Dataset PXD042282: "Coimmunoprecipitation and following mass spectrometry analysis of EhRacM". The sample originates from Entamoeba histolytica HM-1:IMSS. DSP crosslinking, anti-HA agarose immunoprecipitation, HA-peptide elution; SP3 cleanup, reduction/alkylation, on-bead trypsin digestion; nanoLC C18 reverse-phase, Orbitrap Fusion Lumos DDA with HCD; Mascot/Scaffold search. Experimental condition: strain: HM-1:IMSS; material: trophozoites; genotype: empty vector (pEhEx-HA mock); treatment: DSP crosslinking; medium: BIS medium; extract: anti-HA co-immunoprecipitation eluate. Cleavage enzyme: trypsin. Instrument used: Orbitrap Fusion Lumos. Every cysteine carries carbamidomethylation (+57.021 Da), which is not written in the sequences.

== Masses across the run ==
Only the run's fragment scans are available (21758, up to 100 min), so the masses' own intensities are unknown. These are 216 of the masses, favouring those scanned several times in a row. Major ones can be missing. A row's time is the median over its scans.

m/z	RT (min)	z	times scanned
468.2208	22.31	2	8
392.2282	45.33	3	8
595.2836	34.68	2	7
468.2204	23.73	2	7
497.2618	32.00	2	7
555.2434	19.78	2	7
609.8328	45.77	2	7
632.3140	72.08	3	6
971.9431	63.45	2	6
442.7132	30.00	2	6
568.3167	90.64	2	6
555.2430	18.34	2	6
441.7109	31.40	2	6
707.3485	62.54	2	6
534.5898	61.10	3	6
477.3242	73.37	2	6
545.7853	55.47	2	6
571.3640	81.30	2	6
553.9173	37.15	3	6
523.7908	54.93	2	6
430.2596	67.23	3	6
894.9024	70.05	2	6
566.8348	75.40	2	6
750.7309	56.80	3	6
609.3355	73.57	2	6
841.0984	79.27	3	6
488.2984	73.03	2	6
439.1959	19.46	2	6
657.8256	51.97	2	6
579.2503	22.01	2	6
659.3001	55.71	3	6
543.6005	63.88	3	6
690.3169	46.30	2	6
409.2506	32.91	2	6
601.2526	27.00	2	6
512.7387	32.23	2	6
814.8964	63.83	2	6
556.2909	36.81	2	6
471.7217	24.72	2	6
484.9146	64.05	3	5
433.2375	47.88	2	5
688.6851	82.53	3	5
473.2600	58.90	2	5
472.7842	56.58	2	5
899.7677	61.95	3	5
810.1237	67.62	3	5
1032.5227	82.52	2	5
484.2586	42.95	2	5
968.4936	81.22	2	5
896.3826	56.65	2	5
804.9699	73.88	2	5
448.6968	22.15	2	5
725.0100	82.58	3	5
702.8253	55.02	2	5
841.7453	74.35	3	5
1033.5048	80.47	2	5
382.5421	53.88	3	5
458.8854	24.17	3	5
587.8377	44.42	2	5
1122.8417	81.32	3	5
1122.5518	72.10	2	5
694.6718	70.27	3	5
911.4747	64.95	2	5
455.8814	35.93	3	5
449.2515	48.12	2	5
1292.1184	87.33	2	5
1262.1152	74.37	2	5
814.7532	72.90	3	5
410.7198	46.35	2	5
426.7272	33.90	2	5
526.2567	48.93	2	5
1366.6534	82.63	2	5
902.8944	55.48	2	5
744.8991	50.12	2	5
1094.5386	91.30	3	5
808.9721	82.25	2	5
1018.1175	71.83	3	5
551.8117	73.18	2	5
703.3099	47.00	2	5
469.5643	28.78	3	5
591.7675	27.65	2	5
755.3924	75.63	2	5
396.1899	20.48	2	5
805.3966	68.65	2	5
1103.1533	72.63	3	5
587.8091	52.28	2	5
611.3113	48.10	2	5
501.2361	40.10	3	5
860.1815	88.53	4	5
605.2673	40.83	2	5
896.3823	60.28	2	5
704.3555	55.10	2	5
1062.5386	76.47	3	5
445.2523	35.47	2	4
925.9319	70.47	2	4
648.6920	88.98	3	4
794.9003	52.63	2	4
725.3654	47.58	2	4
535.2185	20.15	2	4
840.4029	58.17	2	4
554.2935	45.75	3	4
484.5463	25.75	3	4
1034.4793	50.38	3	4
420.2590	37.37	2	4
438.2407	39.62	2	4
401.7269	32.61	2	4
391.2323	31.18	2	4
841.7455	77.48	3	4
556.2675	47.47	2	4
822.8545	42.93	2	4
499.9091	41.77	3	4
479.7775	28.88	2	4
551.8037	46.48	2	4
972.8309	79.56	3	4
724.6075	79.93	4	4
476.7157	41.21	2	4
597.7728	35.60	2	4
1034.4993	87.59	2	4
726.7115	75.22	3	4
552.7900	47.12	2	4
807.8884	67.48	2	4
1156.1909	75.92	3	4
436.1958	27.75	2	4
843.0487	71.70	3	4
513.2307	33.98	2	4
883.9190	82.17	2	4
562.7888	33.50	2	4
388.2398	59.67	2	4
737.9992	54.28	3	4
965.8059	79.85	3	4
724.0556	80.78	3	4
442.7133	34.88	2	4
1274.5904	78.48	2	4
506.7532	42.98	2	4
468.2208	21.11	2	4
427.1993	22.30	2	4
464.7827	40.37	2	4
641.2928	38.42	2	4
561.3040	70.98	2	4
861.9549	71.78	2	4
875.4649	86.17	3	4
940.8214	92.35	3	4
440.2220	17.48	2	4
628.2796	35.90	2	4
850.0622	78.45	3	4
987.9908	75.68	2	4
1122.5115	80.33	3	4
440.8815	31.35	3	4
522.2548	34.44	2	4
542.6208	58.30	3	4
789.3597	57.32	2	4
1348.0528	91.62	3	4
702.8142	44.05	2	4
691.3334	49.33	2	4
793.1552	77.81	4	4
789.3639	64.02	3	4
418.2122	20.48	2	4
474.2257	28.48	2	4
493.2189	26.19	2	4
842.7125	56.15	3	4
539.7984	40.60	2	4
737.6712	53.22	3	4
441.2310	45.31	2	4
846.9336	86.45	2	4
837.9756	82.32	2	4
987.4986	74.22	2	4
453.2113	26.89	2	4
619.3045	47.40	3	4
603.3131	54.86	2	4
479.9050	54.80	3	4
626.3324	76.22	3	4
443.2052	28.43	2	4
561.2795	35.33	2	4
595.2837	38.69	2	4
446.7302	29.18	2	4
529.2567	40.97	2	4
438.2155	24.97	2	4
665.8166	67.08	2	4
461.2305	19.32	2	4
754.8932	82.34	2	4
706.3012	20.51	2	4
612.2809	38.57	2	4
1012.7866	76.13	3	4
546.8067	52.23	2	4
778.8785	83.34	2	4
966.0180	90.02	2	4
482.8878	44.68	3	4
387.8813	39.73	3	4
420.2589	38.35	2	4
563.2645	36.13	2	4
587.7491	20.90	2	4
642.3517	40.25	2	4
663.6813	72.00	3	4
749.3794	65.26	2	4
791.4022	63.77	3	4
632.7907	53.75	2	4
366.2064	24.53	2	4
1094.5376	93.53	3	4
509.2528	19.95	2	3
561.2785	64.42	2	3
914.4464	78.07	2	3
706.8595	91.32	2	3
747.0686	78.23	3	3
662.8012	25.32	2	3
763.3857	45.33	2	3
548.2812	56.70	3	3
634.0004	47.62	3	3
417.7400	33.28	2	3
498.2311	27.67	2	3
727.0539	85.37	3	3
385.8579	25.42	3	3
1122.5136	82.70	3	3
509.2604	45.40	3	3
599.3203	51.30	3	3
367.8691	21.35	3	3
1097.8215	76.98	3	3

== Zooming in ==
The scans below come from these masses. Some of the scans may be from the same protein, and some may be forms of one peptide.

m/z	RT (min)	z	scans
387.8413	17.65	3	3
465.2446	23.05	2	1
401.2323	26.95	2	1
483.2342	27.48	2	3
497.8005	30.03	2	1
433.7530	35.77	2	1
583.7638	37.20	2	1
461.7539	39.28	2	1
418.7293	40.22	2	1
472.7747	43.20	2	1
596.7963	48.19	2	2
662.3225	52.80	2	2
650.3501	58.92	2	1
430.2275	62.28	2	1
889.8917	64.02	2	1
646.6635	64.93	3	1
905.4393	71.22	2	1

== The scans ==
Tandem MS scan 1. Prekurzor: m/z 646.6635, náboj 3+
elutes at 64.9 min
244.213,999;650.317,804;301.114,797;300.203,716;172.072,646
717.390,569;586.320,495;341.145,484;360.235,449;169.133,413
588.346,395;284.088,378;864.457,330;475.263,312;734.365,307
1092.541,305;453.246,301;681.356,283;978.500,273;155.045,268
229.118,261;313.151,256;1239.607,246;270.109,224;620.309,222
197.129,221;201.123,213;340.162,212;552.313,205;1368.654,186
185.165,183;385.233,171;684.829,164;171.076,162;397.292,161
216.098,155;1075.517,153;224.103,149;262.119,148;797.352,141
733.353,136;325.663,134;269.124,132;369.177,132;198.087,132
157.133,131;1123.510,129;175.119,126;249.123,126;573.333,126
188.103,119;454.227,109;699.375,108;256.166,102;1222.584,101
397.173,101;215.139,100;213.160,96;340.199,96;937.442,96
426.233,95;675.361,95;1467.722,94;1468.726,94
Assignments: y3 at 360.235, y4 at 475.263, y5 at 588.346, y6 at 717.390, y7 at 864.457, y8 at 978.500, y9 at 1092.541, y10 at 1239.607, y10²⁺ at 620.309, y11 at 1368.654, y11²⁺ at 684.829, y12 at 1467.722, y12²⁺ at 734.365, b2 at 216.098, y9-NH3 at 1075.517, y10-NH3 at 1222.584, b2-H2O at 198.087, b3-H2O at 269.124, b3-NH3 at 270.109, b4-H2O at 340.162, b4-NH3 at 341.145, b5-H2O at 453.246, b5-NH3 at 454.227, b6-H2O at 552.313, b7-H2O at 681.356, a2 at 188.103, int(IV-CO) at 185.165, int(VE-CO) at 201.123, int(IV) at 213.160, int(VE) at 229.118, int(AAI) at 256.166, int(FN) at 262.119, y12 isotope at 1468.726
Possible sequences:
  QSAAIVEFNNFEIDGRK, very high, 99%
Protein: Enhancer binding protein 2 (EBP2), putative (EHI_056380, C4M6Y8)

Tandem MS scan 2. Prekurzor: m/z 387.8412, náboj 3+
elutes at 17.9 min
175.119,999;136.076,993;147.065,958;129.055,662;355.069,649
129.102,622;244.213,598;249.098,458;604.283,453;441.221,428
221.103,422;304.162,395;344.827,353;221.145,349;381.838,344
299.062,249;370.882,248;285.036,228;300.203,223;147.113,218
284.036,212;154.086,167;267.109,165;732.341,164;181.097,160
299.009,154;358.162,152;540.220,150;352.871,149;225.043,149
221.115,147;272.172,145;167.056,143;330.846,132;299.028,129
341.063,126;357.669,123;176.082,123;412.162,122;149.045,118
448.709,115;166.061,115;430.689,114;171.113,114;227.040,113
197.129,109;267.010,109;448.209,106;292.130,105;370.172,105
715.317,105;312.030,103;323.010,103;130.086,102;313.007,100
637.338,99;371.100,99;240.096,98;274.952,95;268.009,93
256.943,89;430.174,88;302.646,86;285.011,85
Assignments: y1 at 175.119, y2 at 304.162, y3 at 441.221, y3²⁺ at 221.115, y4 at 604.283, y4²⁺ at 302.646, y5 at 732.341, y6²⁺ at 448.209, y7³⁺ at 344.827, b2 at 267.109, b3 at 430.174, y5-NH3 at 715.317, y5-H2O²⁺ at 357.669, y5-NH3²⁺ at 358.162, b2-H2O at 249.098, b3-H2O at 412.162, b4-H2O at 540.220, parent-H2O³⁺ at 381.838, imm Y at 136.076, y6²⁺ isotope at 448.709
Possible sequences:
  EHYQYHER, very high, 99%
Protein: Enhancer binding protein 2 (EBP2), putative (EHI_056380, C4M6Y8)

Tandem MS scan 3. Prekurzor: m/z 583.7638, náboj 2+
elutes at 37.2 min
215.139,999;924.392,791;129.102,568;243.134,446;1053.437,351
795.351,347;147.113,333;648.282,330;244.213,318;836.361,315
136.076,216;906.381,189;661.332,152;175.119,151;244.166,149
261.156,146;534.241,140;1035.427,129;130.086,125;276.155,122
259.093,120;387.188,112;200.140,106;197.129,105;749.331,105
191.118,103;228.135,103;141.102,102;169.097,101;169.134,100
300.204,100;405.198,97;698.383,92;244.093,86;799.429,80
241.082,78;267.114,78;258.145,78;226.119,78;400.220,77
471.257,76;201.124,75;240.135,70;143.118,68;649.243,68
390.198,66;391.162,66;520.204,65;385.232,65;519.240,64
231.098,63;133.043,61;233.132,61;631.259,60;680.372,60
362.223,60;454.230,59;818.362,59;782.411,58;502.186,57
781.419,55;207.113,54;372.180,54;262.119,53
Assignments: y1 at 147.113, y2 at 276.155, y3 at 405.198, y4 at 534.241, y5 at 648.282, y6 at 795.351, y7 at 924.392, y8 at 1053.437, b2 at 243.134, b3 at 372.180, b4 at 519.240, y1-H2O at 129.102, y1-NH3 at 130.086, y2-H2O at 258.145, y3-H2O at 387.188, y5-NH3 at 631.259, y7-H2O at 906.381, y8-H2O at 1035.427, a2 at 215.139, int(EE-CO) at 231.098, int(EE-H2O) at 241.082, int(NE) at 244.093, int(EE) at 259.093, int(FN) at 262.119, int(EFN) at 391.162, int(EEFN) at 520.204
Possible sequences:
  LEEFNEEEK, very high, 99%
Protein: Ribosome quality control complex subunit 2 (EHI_007320, C4M7C7)

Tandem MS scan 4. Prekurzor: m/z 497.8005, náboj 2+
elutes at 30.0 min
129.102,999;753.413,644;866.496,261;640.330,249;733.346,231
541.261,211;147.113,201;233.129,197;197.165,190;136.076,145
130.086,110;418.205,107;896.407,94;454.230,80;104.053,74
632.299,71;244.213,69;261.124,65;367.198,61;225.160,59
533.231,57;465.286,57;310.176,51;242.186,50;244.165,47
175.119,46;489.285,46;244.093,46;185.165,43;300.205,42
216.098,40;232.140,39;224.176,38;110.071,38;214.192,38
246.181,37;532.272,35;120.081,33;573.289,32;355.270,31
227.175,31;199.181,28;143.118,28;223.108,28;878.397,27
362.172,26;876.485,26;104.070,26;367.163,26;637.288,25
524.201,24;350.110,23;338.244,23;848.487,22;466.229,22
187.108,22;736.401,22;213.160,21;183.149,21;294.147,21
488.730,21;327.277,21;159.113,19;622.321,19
Assignments: y1 at 147.113, y2 at 310.176, y3 at 367.198, y4 at 454.230, y5 at 541.261, y6 at 640.330, y7 at 753.413, y8 at 866.496, b2 at 242.186, b3 at 355.270, b8 at 848.487, y1-H2O at 129.102, y1-NH3 at 130.086, y6-H2O at 622.321, b2-H2O at 224.176, b2-NH3 at 225.160, b3-NH3 at 338.244, a2 at 214.192, a3 at 327.277, parent-NH3²⁺ at 489.285, int(VS-CO) at 159.113, int(IV-CO) at 185.165, int(VS) at 187.108, int(II-CO) at 199.181, int(IV) at 213.160, int(II) at 227.175, imm Y at 136.076
Possible sequences:
  KIIVSSGYK, very high, 99%
Protein: Enhancer binding protein 2 (EBP2), putative (EHI_056380, C4M6Y8)

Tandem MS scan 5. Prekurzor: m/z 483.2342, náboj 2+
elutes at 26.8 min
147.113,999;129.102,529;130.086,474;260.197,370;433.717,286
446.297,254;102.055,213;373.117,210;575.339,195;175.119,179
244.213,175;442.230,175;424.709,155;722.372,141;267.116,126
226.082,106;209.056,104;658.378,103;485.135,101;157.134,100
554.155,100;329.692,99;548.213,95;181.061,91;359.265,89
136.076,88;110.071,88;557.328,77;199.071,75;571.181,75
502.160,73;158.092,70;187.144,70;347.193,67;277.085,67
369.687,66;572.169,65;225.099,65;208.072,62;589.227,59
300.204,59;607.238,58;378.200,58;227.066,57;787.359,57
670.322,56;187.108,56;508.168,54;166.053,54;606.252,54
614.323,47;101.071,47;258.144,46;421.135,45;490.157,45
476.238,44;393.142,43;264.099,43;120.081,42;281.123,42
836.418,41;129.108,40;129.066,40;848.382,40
Assignments: y1 at 147.113, y2 at 260.197, y3 at 359.265, y4 at 446.297, y5 at 575.339, y6 at 722.372, y7 at 836.418, y1-H2O at 129.102, y1-NH3 at 130.086, y5-H2O at 557.328, y6-CH4SO at 658.378, b2-H2O at 226.082, b2-NH3 at 227.066, b3-H2O at 373.117, b4-H2O at 502.160, a1 at 102.055, int(SV) at 187.108, int(M(ox)E) at 277.085
Possible sequences:
  ENM(ox)ESVIK, very high, 99%
Protein: Ribosome quality control complex subunit 2 (EHI_007320, C4M7C7)

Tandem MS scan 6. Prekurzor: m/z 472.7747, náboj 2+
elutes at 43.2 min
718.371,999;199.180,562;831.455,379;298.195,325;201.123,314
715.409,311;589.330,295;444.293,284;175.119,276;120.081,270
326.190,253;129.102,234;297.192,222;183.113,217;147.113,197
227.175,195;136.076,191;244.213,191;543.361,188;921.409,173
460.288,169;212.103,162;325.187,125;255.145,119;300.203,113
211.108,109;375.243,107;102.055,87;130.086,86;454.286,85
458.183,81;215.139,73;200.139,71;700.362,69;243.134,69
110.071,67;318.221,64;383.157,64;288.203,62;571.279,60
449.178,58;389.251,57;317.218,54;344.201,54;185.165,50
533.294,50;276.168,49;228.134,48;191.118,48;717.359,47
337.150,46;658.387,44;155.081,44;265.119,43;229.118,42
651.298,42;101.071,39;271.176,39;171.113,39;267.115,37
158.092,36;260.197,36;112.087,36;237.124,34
Assignments: y1 at 175.119, y2 at 276.168, y3 at 389.251, y4 at 460.288, y5 at 589.330, y6 at 718.371, y7 at 831.455, b2 at 227.175, y1-NH3 at 158.092, y6-H2O at 700.362, a2 at 199.180, imm E at 102.055, imm R-NH3 at 112.087
Possible sequences:
  ILEEAITR, very high, 99%
Protein: Ribosome quality control complex subunit 2 (EHI_007320, C4M7C7)

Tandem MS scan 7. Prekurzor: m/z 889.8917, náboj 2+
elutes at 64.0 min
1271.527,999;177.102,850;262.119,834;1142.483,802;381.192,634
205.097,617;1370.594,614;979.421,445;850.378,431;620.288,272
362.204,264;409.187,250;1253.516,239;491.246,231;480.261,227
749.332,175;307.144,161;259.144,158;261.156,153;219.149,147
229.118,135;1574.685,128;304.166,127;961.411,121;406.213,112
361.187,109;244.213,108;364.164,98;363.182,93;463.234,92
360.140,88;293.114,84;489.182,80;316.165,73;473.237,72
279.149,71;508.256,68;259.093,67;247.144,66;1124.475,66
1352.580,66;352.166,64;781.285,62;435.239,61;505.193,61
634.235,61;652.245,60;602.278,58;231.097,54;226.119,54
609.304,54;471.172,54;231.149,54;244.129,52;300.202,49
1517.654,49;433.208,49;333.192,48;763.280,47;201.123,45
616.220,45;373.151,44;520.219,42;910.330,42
Assignments: y2 at 261.156, y3 at 362.204, y4 at 491.246, y5 at 620.288, y6 at 749.332, y7 at 850.378, y8 at 979.421, y9 at 1142.483, y10 at 1271.527, y11 at 1370.594, y12 at 1517.654, y13 at 1574.685, b2 at 205.097, b3 at 262.119, b4 at 409.187, b5 at 508.256, y2-NH3 at 244.129, y4-H2O at 473.237, y5-H2O at 602.278, y8-H2O at 961.411, y9-H2O at 1124.475, y10-H2O at 1253.516, y11-H2O at 1352.580, a2 at 177.102, a4 at 381.192, a5 at 480.261, int(VE-CO) at 201.123, int(FV-CO) at 219.149, int(VE) at 229.118, int(ET) at 231.097, int(FV) at 247.144, int(EE) at 259.093, int(EY) at 293.114, int(GFV) at 304.166, int(FGF) at 352.166, int(ETE) at 360.140, int(GFVE) at 433.208, int(ETEE) at 489.182
Possible sequences:
  GFGFVEYETEEETNK, very high, 99%
Protein: Enhancer binding protein 2 (EBP2), putative (EHI_056380, C4M6Y8)

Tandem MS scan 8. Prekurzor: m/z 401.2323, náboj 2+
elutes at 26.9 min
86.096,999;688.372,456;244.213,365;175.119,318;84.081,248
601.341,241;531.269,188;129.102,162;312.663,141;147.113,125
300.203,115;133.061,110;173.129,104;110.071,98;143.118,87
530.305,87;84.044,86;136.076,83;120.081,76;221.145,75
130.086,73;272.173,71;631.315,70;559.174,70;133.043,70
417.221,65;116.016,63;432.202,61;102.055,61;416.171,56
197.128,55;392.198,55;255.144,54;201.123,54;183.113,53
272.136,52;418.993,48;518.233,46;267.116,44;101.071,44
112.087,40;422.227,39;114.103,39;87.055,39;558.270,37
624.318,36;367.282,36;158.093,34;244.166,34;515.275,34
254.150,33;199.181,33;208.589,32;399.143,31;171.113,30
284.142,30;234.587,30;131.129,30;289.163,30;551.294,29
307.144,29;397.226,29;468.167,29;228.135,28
Assignments: y1 at 175.119, y2 at 289.163, y3 at 417.221, y4 at 530.305, y5 at 601.341, y6 at 688.372, b2 at 201.123, y1-NH3 at 158.093, y2-NH3 at 272.136, b2-H2O at 183.113, b3-H2O at 254.150, a2 at 173.129, a3 at 244.166, imm Q-NH3 at 84.044, imm L/I at 86.096, imm N at 87.055, imm Q at 101.071, imm R-NH3 at 112.087
Possible sequences:
  ISALQNR, very high, 99%
Protein: Actin, putative (EHI_131230, C4LXI9)
Apparently also in the isolation window: HM(ox)NCIVCPR (3+, m/z 401.51): y2 at 272.173, b3 at 399.143, y3 at 432.202, y4 at 531.269, b4 at 559.174

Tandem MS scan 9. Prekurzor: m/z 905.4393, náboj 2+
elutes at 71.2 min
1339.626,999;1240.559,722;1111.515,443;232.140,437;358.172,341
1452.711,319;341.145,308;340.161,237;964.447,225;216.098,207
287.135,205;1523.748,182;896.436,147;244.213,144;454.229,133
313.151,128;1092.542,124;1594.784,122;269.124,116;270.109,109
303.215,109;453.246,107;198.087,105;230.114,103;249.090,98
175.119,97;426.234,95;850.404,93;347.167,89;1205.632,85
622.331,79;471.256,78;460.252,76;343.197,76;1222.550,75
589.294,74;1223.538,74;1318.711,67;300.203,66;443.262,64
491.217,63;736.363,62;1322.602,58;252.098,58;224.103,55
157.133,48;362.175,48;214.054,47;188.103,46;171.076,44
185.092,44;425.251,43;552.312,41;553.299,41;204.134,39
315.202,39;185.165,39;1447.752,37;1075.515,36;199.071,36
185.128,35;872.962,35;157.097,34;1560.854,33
Against scan 1, this peptide measures about 128.10 Da lighter. The peaks in common include that scan's b2. Shifted by that mass: that scan's y4 to 347.167 (y3 here), y5 to 460.252 (y4 here), y6 to 589.294 (y5 here), y7 to 736.363 (y6 here), y8 to 850.404 (y7 here).
Assignments: y1 at 175.119, y2 at 232.140, y3 at 347.167, y4 at 460.252, y5 at 589.294, y6 at 736.363, y7 at 850.404, y8 at 964.447, y9 at 1111.515, y10 at 1240.559, y11 at 1339.626, y12 at 1452.711, y13 at 1523.748, y14 at 1594.784, b2 at 216.098, b3 at 287.135, b4 at 358.172, b5 at 471.256, y10-H2O at 1222.550, y10-NH3 at 1223.538, y11-NH3 at 1322.602, b2-H2O at 198.087, b2-NH3 at 199.071, b3-H2O at 269.124, b3-NH3 at 270.109, b4-H2O at 340.161, b4-NH3 at 341.145, b5-H2O at 453.246, b5-NH3 at 454.229, b6-H2O at 552.312, b6-NH3 at 553.299, a2 at 188.103, a5 at 443.262, parent-H2O²⁺ at 896.436, int(AI-CO) at 157.133, int(AI) at 185.128, int(SAA) at 230.114, int(SAAI) at 343.197
Possible sequences:
  QSAAIVEFNNFEIDGR, very high, 99%
Protein: Enhancer binding protein 2 (EBP2), putative (EHI_056380, C4M6Y8)

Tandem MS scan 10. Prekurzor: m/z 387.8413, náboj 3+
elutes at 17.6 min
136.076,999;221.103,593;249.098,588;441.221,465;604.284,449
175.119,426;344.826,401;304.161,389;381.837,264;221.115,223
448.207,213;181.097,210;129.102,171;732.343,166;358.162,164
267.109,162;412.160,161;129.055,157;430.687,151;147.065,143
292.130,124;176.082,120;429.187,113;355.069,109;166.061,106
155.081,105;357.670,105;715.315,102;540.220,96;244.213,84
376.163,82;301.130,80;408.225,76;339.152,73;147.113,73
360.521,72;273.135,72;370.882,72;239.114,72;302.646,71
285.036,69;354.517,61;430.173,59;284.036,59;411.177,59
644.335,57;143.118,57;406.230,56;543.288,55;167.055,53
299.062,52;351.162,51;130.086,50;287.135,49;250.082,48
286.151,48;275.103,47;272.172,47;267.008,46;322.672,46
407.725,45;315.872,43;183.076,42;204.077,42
The same precursor as scan 2 and at about the same time. Recurring here: scan 2's y2, y3, y3²⁺, y4, y4²⁺, y5, y6²⁺ and y7³⁺.
Assignments: y1 at 175.119, y2 at 304.161, y3 at 441.221, y3²⁺ at 221.115, y4 at 604.284, y4²⁺ at 302.646, y5 at 732.343, y6²⁺ at 448.207, y7³⁺ at 344.826, b2 at 267.109, b3 at 430.173, y2-H2O at 286.151, y2-NH3 at 287.135, y5-NH3 at 715.315, y5-H2O²⁺ at 357.670, y5-NH3²⁺ at 358.162, b2-H2O at 249.098, b3-H2O at 412.160, b4-H2O at 540.220, a2 at 239.114, parent-H2O³⁺ at 381.837, int(HY-CO) at 273.135, int(YQ) at 292.130, int(HY) at 301.130, int(HYQ) at 429.187, imm Y at 136.076
Possible sequences:
  EHYQYHER, very high, 99%
Protein: Enhancer binding protein 2 (EBP2), putative (EHI_056380, C4M6Y8)

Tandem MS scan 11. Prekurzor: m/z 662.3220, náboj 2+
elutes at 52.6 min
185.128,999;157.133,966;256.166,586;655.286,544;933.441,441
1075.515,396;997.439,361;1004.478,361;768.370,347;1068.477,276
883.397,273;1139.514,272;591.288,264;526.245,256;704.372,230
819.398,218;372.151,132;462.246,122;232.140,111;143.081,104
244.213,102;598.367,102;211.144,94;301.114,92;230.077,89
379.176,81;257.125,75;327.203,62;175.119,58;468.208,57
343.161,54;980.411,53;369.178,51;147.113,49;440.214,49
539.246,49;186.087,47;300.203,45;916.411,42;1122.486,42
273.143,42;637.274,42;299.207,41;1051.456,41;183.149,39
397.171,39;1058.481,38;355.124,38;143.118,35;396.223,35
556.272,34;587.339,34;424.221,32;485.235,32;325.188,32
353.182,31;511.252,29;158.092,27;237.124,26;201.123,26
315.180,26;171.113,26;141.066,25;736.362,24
Assignments: y1 at 175.119, y2 at 232.140, y3 at 379.176, y4 at 526.245, y5 at 655.286, y6 at 768.370, y7 at 883.397, y8 at 997.439, y9 at 1068.477, y10 at 1139.514, b2 at 185.128, b3 at 256.166, b4 at 327.203, b6 at 556.272, y1-NH3 at 158.092, y3-CH4SO at 315.180, y4-CH4SO at 462.246, y5-CH4SO at 591.288, y5-H2O at 637.274, y6-CH4SO at 704.372, y7-CH4SO at 819.398, y8-CH4SO at 933.441, y8-NH3 at 980.411, y9-CH4SO at 1004.478, y9-NH3 at 1051.456, y10-CH4SO at 1075.515, y10-NH3 at 1122.486, b5-NH3 at 424.221, b6-NH3 at 539.246, a2 at 157.133, a4 at 299.207, int(AA) at 143.081, int(AN) at 186.087, int(ND) at 230.077, int(AAN) at 257.125, int(AND) at 301.114, int(NDI) at 343.161, int(AAND) at 372.151
Possible sequences:
  ALAANDIEFM(ox)GR, very high, 99%
Protein: Enhancer binding protein 2 (EBP2), putative (EHI_056380, C4M6Y8)

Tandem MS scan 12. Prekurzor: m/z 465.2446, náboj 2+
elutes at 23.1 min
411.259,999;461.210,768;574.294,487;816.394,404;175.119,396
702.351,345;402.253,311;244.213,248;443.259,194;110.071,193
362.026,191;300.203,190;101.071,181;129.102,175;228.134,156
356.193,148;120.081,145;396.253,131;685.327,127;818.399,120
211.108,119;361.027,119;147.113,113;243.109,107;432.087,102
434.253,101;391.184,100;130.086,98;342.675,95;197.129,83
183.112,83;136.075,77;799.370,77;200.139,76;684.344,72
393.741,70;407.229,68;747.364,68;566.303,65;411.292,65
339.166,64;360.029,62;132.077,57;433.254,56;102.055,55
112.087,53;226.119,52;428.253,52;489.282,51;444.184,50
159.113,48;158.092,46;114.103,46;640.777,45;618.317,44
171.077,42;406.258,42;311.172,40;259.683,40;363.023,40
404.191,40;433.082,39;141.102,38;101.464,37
Assignments: y1 at 175.119, y3 at 404.191, y4 at 461.210, y5 at 574.294, y6 at 702.351, y7 at 816.394, b2 at 228.134, b3 at 356.193, y1-NH3 at 158.092, y4-NH3 at 444.184, y6-H2O at 684.344, y6-NH3 at 685.327, y6-H2O²⁺ at 342.675, y7-NH3 at 799.370, b2-NH3 at 211.108, b3-NH3 at 339.166, a2 at 200.139, imm Q at 101.071, imm R-NH3 at 112.087
Possible sequences:
  INQIGNDR, very high, 99%
Protein: Ribosome quality control complex subunit 2 (EHI_007320, C4M7C7)

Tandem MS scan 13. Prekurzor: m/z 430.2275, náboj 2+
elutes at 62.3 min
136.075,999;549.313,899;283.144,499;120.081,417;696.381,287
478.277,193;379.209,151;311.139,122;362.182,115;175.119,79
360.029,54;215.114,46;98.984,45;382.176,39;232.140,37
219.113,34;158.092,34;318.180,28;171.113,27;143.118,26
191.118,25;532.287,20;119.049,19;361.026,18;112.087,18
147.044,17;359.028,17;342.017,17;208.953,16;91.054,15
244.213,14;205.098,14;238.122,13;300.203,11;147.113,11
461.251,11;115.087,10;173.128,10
Assignments: y1 at 175.119, y2 at 232.140, y3 at 379.209, y4 at 478.277, y5 at 549.313, y6 at 696.381, b2 at 311.139, b3 at 382.176, y1-NH3 at 158.092, y2-NH3 at 215.114, y3-NH3 at 362.182, y4-NH3 at 461.251, y5-NH3 at 532.287, a2 at 283.144, int(AV-CO) at 143.118, int(AV) at 171.113, int(FA-CO) at 191.118, int(FG) at 205.098, int(FA) at 219.113, int(FAV) at 318.180, imm R-NH3 at 112.087, imm F at 120.081, imm Y at 136.075
Possible sequences:
  YFAVFGR, very high, 99%
Protein: Enhancer binding protein 2 (EBP2), putative (EHI_056380, C4M6Y8)

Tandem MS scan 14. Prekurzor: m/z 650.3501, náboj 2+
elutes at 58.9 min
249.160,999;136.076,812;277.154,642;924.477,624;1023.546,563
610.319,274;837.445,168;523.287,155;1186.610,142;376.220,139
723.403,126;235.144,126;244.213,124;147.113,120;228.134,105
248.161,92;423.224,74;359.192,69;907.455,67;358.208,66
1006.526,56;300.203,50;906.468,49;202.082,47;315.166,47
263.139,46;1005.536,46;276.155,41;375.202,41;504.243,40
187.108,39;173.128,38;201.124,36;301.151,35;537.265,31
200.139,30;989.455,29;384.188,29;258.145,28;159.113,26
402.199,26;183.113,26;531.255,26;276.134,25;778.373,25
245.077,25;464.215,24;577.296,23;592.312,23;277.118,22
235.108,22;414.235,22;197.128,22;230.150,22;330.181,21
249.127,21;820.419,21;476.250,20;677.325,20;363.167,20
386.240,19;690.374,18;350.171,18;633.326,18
Assignments: y1 at 147.113, y2 at 248.161, y4 at 523.287, y5 at 610.319, y6 at 723.403, y7 at 837.445, y9 at 1023.546, y10 at 1186.610, b2 at 277.154, b3 at 376.220, b5 at 577.296, b8 at 924.477, y2-H2O at 230.150, y3-NH3 at 359.192, y5-H2O at 592.312, y7-NH3 at 820.419, y9-H2O at 1005.536, y9-NH3 at 1006.526, b3-H2O at 358.208, b8-H2O at 906.468, b8-NH3 at 907.455, a2 at 249.160, int(VS-CO) at 159.113, int(LS-CO) at 173.128, int(LS-H2O) at 183.113, int(VS) at 187.108, int(NL-CO) at 200.139, int(LS) at 201.124, int(SN) at 202.082, int(NL) at 228.134, int(SF) at 235.108, int(YV-CO) at 235.144, int(YV) at 263.139, int(FQ) at 276.134, int(VSN) at 301.151, int(SNL) at 315.166, int(YVS) at 350.171, int(SFQ) at 363.167, int(SNLS) at 402.199, int(VSNL) at 414.235, int(YVSN) at 464.215, int(LSFQ) at 476.250, imm Y at 136.076
Possible sequences:
  IYVSNLSFQTK, very high, 99%
Protein: Enhancer binding protein 2 (EBP2), putative (EHI_056380, C4M6Y8)

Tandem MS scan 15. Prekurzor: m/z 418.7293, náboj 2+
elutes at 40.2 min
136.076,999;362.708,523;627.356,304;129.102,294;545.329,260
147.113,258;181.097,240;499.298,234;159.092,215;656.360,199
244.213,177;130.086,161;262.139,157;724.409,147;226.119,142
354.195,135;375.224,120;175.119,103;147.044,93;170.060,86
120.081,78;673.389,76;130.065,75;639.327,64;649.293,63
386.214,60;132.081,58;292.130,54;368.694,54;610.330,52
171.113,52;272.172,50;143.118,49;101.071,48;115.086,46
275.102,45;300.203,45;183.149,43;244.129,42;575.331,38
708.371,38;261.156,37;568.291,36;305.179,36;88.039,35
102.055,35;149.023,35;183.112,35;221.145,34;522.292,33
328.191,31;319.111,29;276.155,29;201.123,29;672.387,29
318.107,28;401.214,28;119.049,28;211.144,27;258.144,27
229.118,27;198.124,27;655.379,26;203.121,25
Assignments: y1 at 147.113, y2 at 262.139, y3 at 375.224, y5 at 545.329, y6 at 673.389, b2 at 292.130, y1-H2O at 129.102, y1-NH3 at 130.086, y2-H2O at 244.129, y6-H2O at 655.379, y6-NH3 at 656.360, y6-H2O²⁺ at 328.191, b2-NH3 at 275.102, imm D at 88.039, imm Q at 101.071, imm Y at 136.076
Possible sequences:
  YQGLLDK, very high, 99%
Protein: Ribosome quality control complex subunit 2 (EHI_007320, C4M7C7)
Apparently also in the isolation window: LPQINPR (2+, m/z 419.25): y1 at 175.119, b2 at 211.144, y2 at 272.172, y3 at 386.214, y4 at 499.298, y5 at 627.356, y6 at 724.409

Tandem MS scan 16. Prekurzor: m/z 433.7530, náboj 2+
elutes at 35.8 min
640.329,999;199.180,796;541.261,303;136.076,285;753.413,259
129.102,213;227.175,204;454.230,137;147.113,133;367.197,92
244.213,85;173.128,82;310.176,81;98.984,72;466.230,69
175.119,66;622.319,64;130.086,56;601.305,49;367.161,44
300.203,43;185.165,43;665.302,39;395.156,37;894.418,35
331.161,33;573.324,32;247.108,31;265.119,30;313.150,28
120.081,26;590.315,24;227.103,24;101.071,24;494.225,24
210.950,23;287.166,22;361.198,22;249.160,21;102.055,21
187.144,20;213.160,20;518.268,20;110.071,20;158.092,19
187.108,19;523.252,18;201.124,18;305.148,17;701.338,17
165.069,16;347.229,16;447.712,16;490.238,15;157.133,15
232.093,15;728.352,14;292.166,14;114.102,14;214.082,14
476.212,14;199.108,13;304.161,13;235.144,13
Relative to scan 4, the neutral mass is about 128.10 Da lighter. The peaks in common include scan 4's y1, y2, y3, y4, y5, y6 and y7. Shifted by that mass: scan 4's b3 to 227.175 (b2 here).
Assignments: y1 at 147.113, y2 at 310.176, y3 at 367.197, y4 at 454.230, y5 at 541.261, y6 at 640.329, y7 at 753.413, b2 at 227.175, y1-H2O at 129.102, y1-NH3 at 130.086, y2-H2O at 292.166, y5-H2O at 523.252, y6-H2O at 622.319, a2 at 199.180, int(IV-CO) at 185.165, int(VS) at 187.108, int(IV) at 213.160, int(SSG-H2O) at 214.082, int(SSG) at 232.093, int(VSSG) at 331.161, int(SSGY) at 395.156, imm Y at 136.076
Possible sequences:
  IIVSSGYK, very high, 99%
Protein: Enhancer binding protein 2 (EBP2), putative (EHI_056380, C4M6Y8)

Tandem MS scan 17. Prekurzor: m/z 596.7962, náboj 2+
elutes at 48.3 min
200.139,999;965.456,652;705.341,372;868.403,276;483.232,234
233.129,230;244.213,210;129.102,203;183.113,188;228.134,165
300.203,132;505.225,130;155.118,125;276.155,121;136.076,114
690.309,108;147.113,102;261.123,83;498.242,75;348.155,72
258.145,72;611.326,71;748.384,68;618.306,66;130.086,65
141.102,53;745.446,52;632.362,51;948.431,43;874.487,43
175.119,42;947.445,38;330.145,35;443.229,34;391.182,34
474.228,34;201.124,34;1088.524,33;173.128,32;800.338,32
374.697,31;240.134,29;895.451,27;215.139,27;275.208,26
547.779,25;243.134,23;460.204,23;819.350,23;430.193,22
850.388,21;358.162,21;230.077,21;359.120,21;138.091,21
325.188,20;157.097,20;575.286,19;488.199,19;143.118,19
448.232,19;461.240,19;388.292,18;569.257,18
Assignments: y1 at 147.113, y2 at 276.155, y3 at 391.182, y4 at 505.225, y5 at 618.306, y6 at 705.341, y7 at 868.403, y8 at 965.456, y8²⁺ at 483.232, b2 at 228.134, b3 at 325.188, b5 at 575.286, y1-H2O at 129.102, y1-NH3 at 130.086, y2-H2O at 258.145, y4-NH3 at 488.199, y7-H2O at 850.388, y8-H2O at 947.445, y8-NH3 at 948.431, y8-H2O²⁺ at 474.228, a2 at 200.139, int(SI-CO) at 173.128, int(SI-H2O) at 183.113, int(SI) at 201.124, int(ND) at 230.077, int(PY-CO) at 233.129, int(PY) at 261.123, int(PYS-H2O) at 330.145, int(PYS) at 348.155, int(NDE) at 359.120, int(SIND) at 430.193, int(LPYS) at 461.240, int(PYSIND) at 690.309, imm Y at 136.076
Possible sequences:
  NLPYSINDEK, very high, 99%
Protein: Enhancer binding protein 2 (EBP2), putative (EHI_056380, C4M6Y8)

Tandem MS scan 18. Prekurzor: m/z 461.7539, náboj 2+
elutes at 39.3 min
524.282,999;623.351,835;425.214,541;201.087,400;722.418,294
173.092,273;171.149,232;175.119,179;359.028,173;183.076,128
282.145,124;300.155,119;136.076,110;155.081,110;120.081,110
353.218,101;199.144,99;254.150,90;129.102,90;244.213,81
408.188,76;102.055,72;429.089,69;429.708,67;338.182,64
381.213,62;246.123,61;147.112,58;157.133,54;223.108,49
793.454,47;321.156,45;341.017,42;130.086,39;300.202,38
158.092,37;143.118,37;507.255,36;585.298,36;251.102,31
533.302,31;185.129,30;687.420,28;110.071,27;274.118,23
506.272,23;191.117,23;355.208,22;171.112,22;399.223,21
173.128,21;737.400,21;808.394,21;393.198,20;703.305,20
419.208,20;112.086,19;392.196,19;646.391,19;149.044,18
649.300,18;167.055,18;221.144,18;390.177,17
Assignments: y1 at 175.119, y2 at 338.182, y3 at 425.214, y4 at 524.282, y5 at 623.351, y6 at 722.418, y7 at 793.454, b2 at 201.087, b3 at 300.155, b4 at 399.223, y1-NH3 at 158.092, y2-NH3 at 321.156, y3-NH3 at 408.188, y4-H2O at 506.272, y4-NH3 at 507.255, b2-H2O at 183.076, b3-H2O at 282.145, b4-H2O at 381.213, a1 at 102.055, a2 at 173.092, int(AV-CO) at 143.118, int(AV) at 171.112, int(VV-CO) at 171.149, int(VV) at 199.144, int(SY-CO) at 223.108, int(SY) at 251.102, imm R-NH3 at 112.086, imm Y at 136.076
Possible sequences:
  EAVVVSYR, very high, 99%
Protein: Enhancer binding protein 2 (EBP2), putative (EHI_056380, C4M6Y8)

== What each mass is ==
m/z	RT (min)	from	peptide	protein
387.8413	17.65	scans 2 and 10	EHYQYHER	Enhancer binding protein 2 (EBP2), putative (C4M6Y8)
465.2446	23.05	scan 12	INQIGNDR	Ribosome quality control complex subunit 2 (C4M7C7)
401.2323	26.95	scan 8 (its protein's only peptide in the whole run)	ISALQNR	Actin, putative (C4LXI9) (rests on one peptide)
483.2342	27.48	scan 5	ENM(ox)ESVIK	Ribosome quality control complex subunit 2 (C4M7C7)
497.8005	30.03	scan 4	KIIVSSGYK	Enhancer binding protein 2 (EBP2), putative (C4M6Y8)
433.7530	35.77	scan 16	IIVSSGYK	Enhancer binding protein 2 (EBP2), putative (C4M6Y8)
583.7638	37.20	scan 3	LEEFNEEEK	Ribosome quality control complex subunit 2 (C4M7C7)
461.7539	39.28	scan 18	EAVVVSYR	Enhancer binding protein 2 (EBP2), putative (C4M6Y8)
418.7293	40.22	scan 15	YQGLLDK	Ribosome quality control complex subunit 2 (C4M7C7)
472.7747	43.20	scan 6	ILEEAITR	Ribosome quality control complex subunit 2 (C4M7C7)
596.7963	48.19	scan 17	NLPYSINDEK	Enhancer binding protein 2 (EBP2), putative (C4M6Y8)
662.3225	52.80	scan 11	ALAANDIEFM(ox)GR	Enhancer binding protein 2 (EBP2), putative (C4M6Y8)
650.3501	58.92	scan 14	IYVSNLSFQTK	Enhancer binding protein 2 (EBP2), putative (C4M6Y8)
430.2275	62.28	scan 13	YFAVFGR	Enhancer binding protein 2 (EBP2), putative (C4M6Y8)
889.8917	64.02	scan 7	GFGFVEYETEEETNK	Enhancer binding protein 2 (EBP2), putative (C4M6Y8)
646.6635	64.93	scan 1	QSAAIVEFNNFEIDGRK	Enhancer binding protein 2 (EBP2), putative (C4M6Y8)
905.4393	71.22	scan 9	QSAAIVEFNNFEIDGR	Enhancer binding protein 2 (EBP2), putative (C4M6Y8)

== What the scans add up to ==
- Scans 1, 2, 4, 7, 9, 10, 11, 13, 14, 16, 17 and 18: 11 peptides of Enhancer binding protein 2 (EBP2), putative (EHI_056380, C4M6Y8). These scans cover residues 4-14, 21-27, 42-68, 83-90, 135-144, 156-163 and 184-208 of its 219 residues.
- Scans 3, 5, 6, 12 and 15: 5 peptides of Ribosome quality control complex subunit 2 (EHI_007320, C4M7C7). These scans cover residues 97-104, 227-235, 241-248, 336-342 and 646-653 of its 959 residues.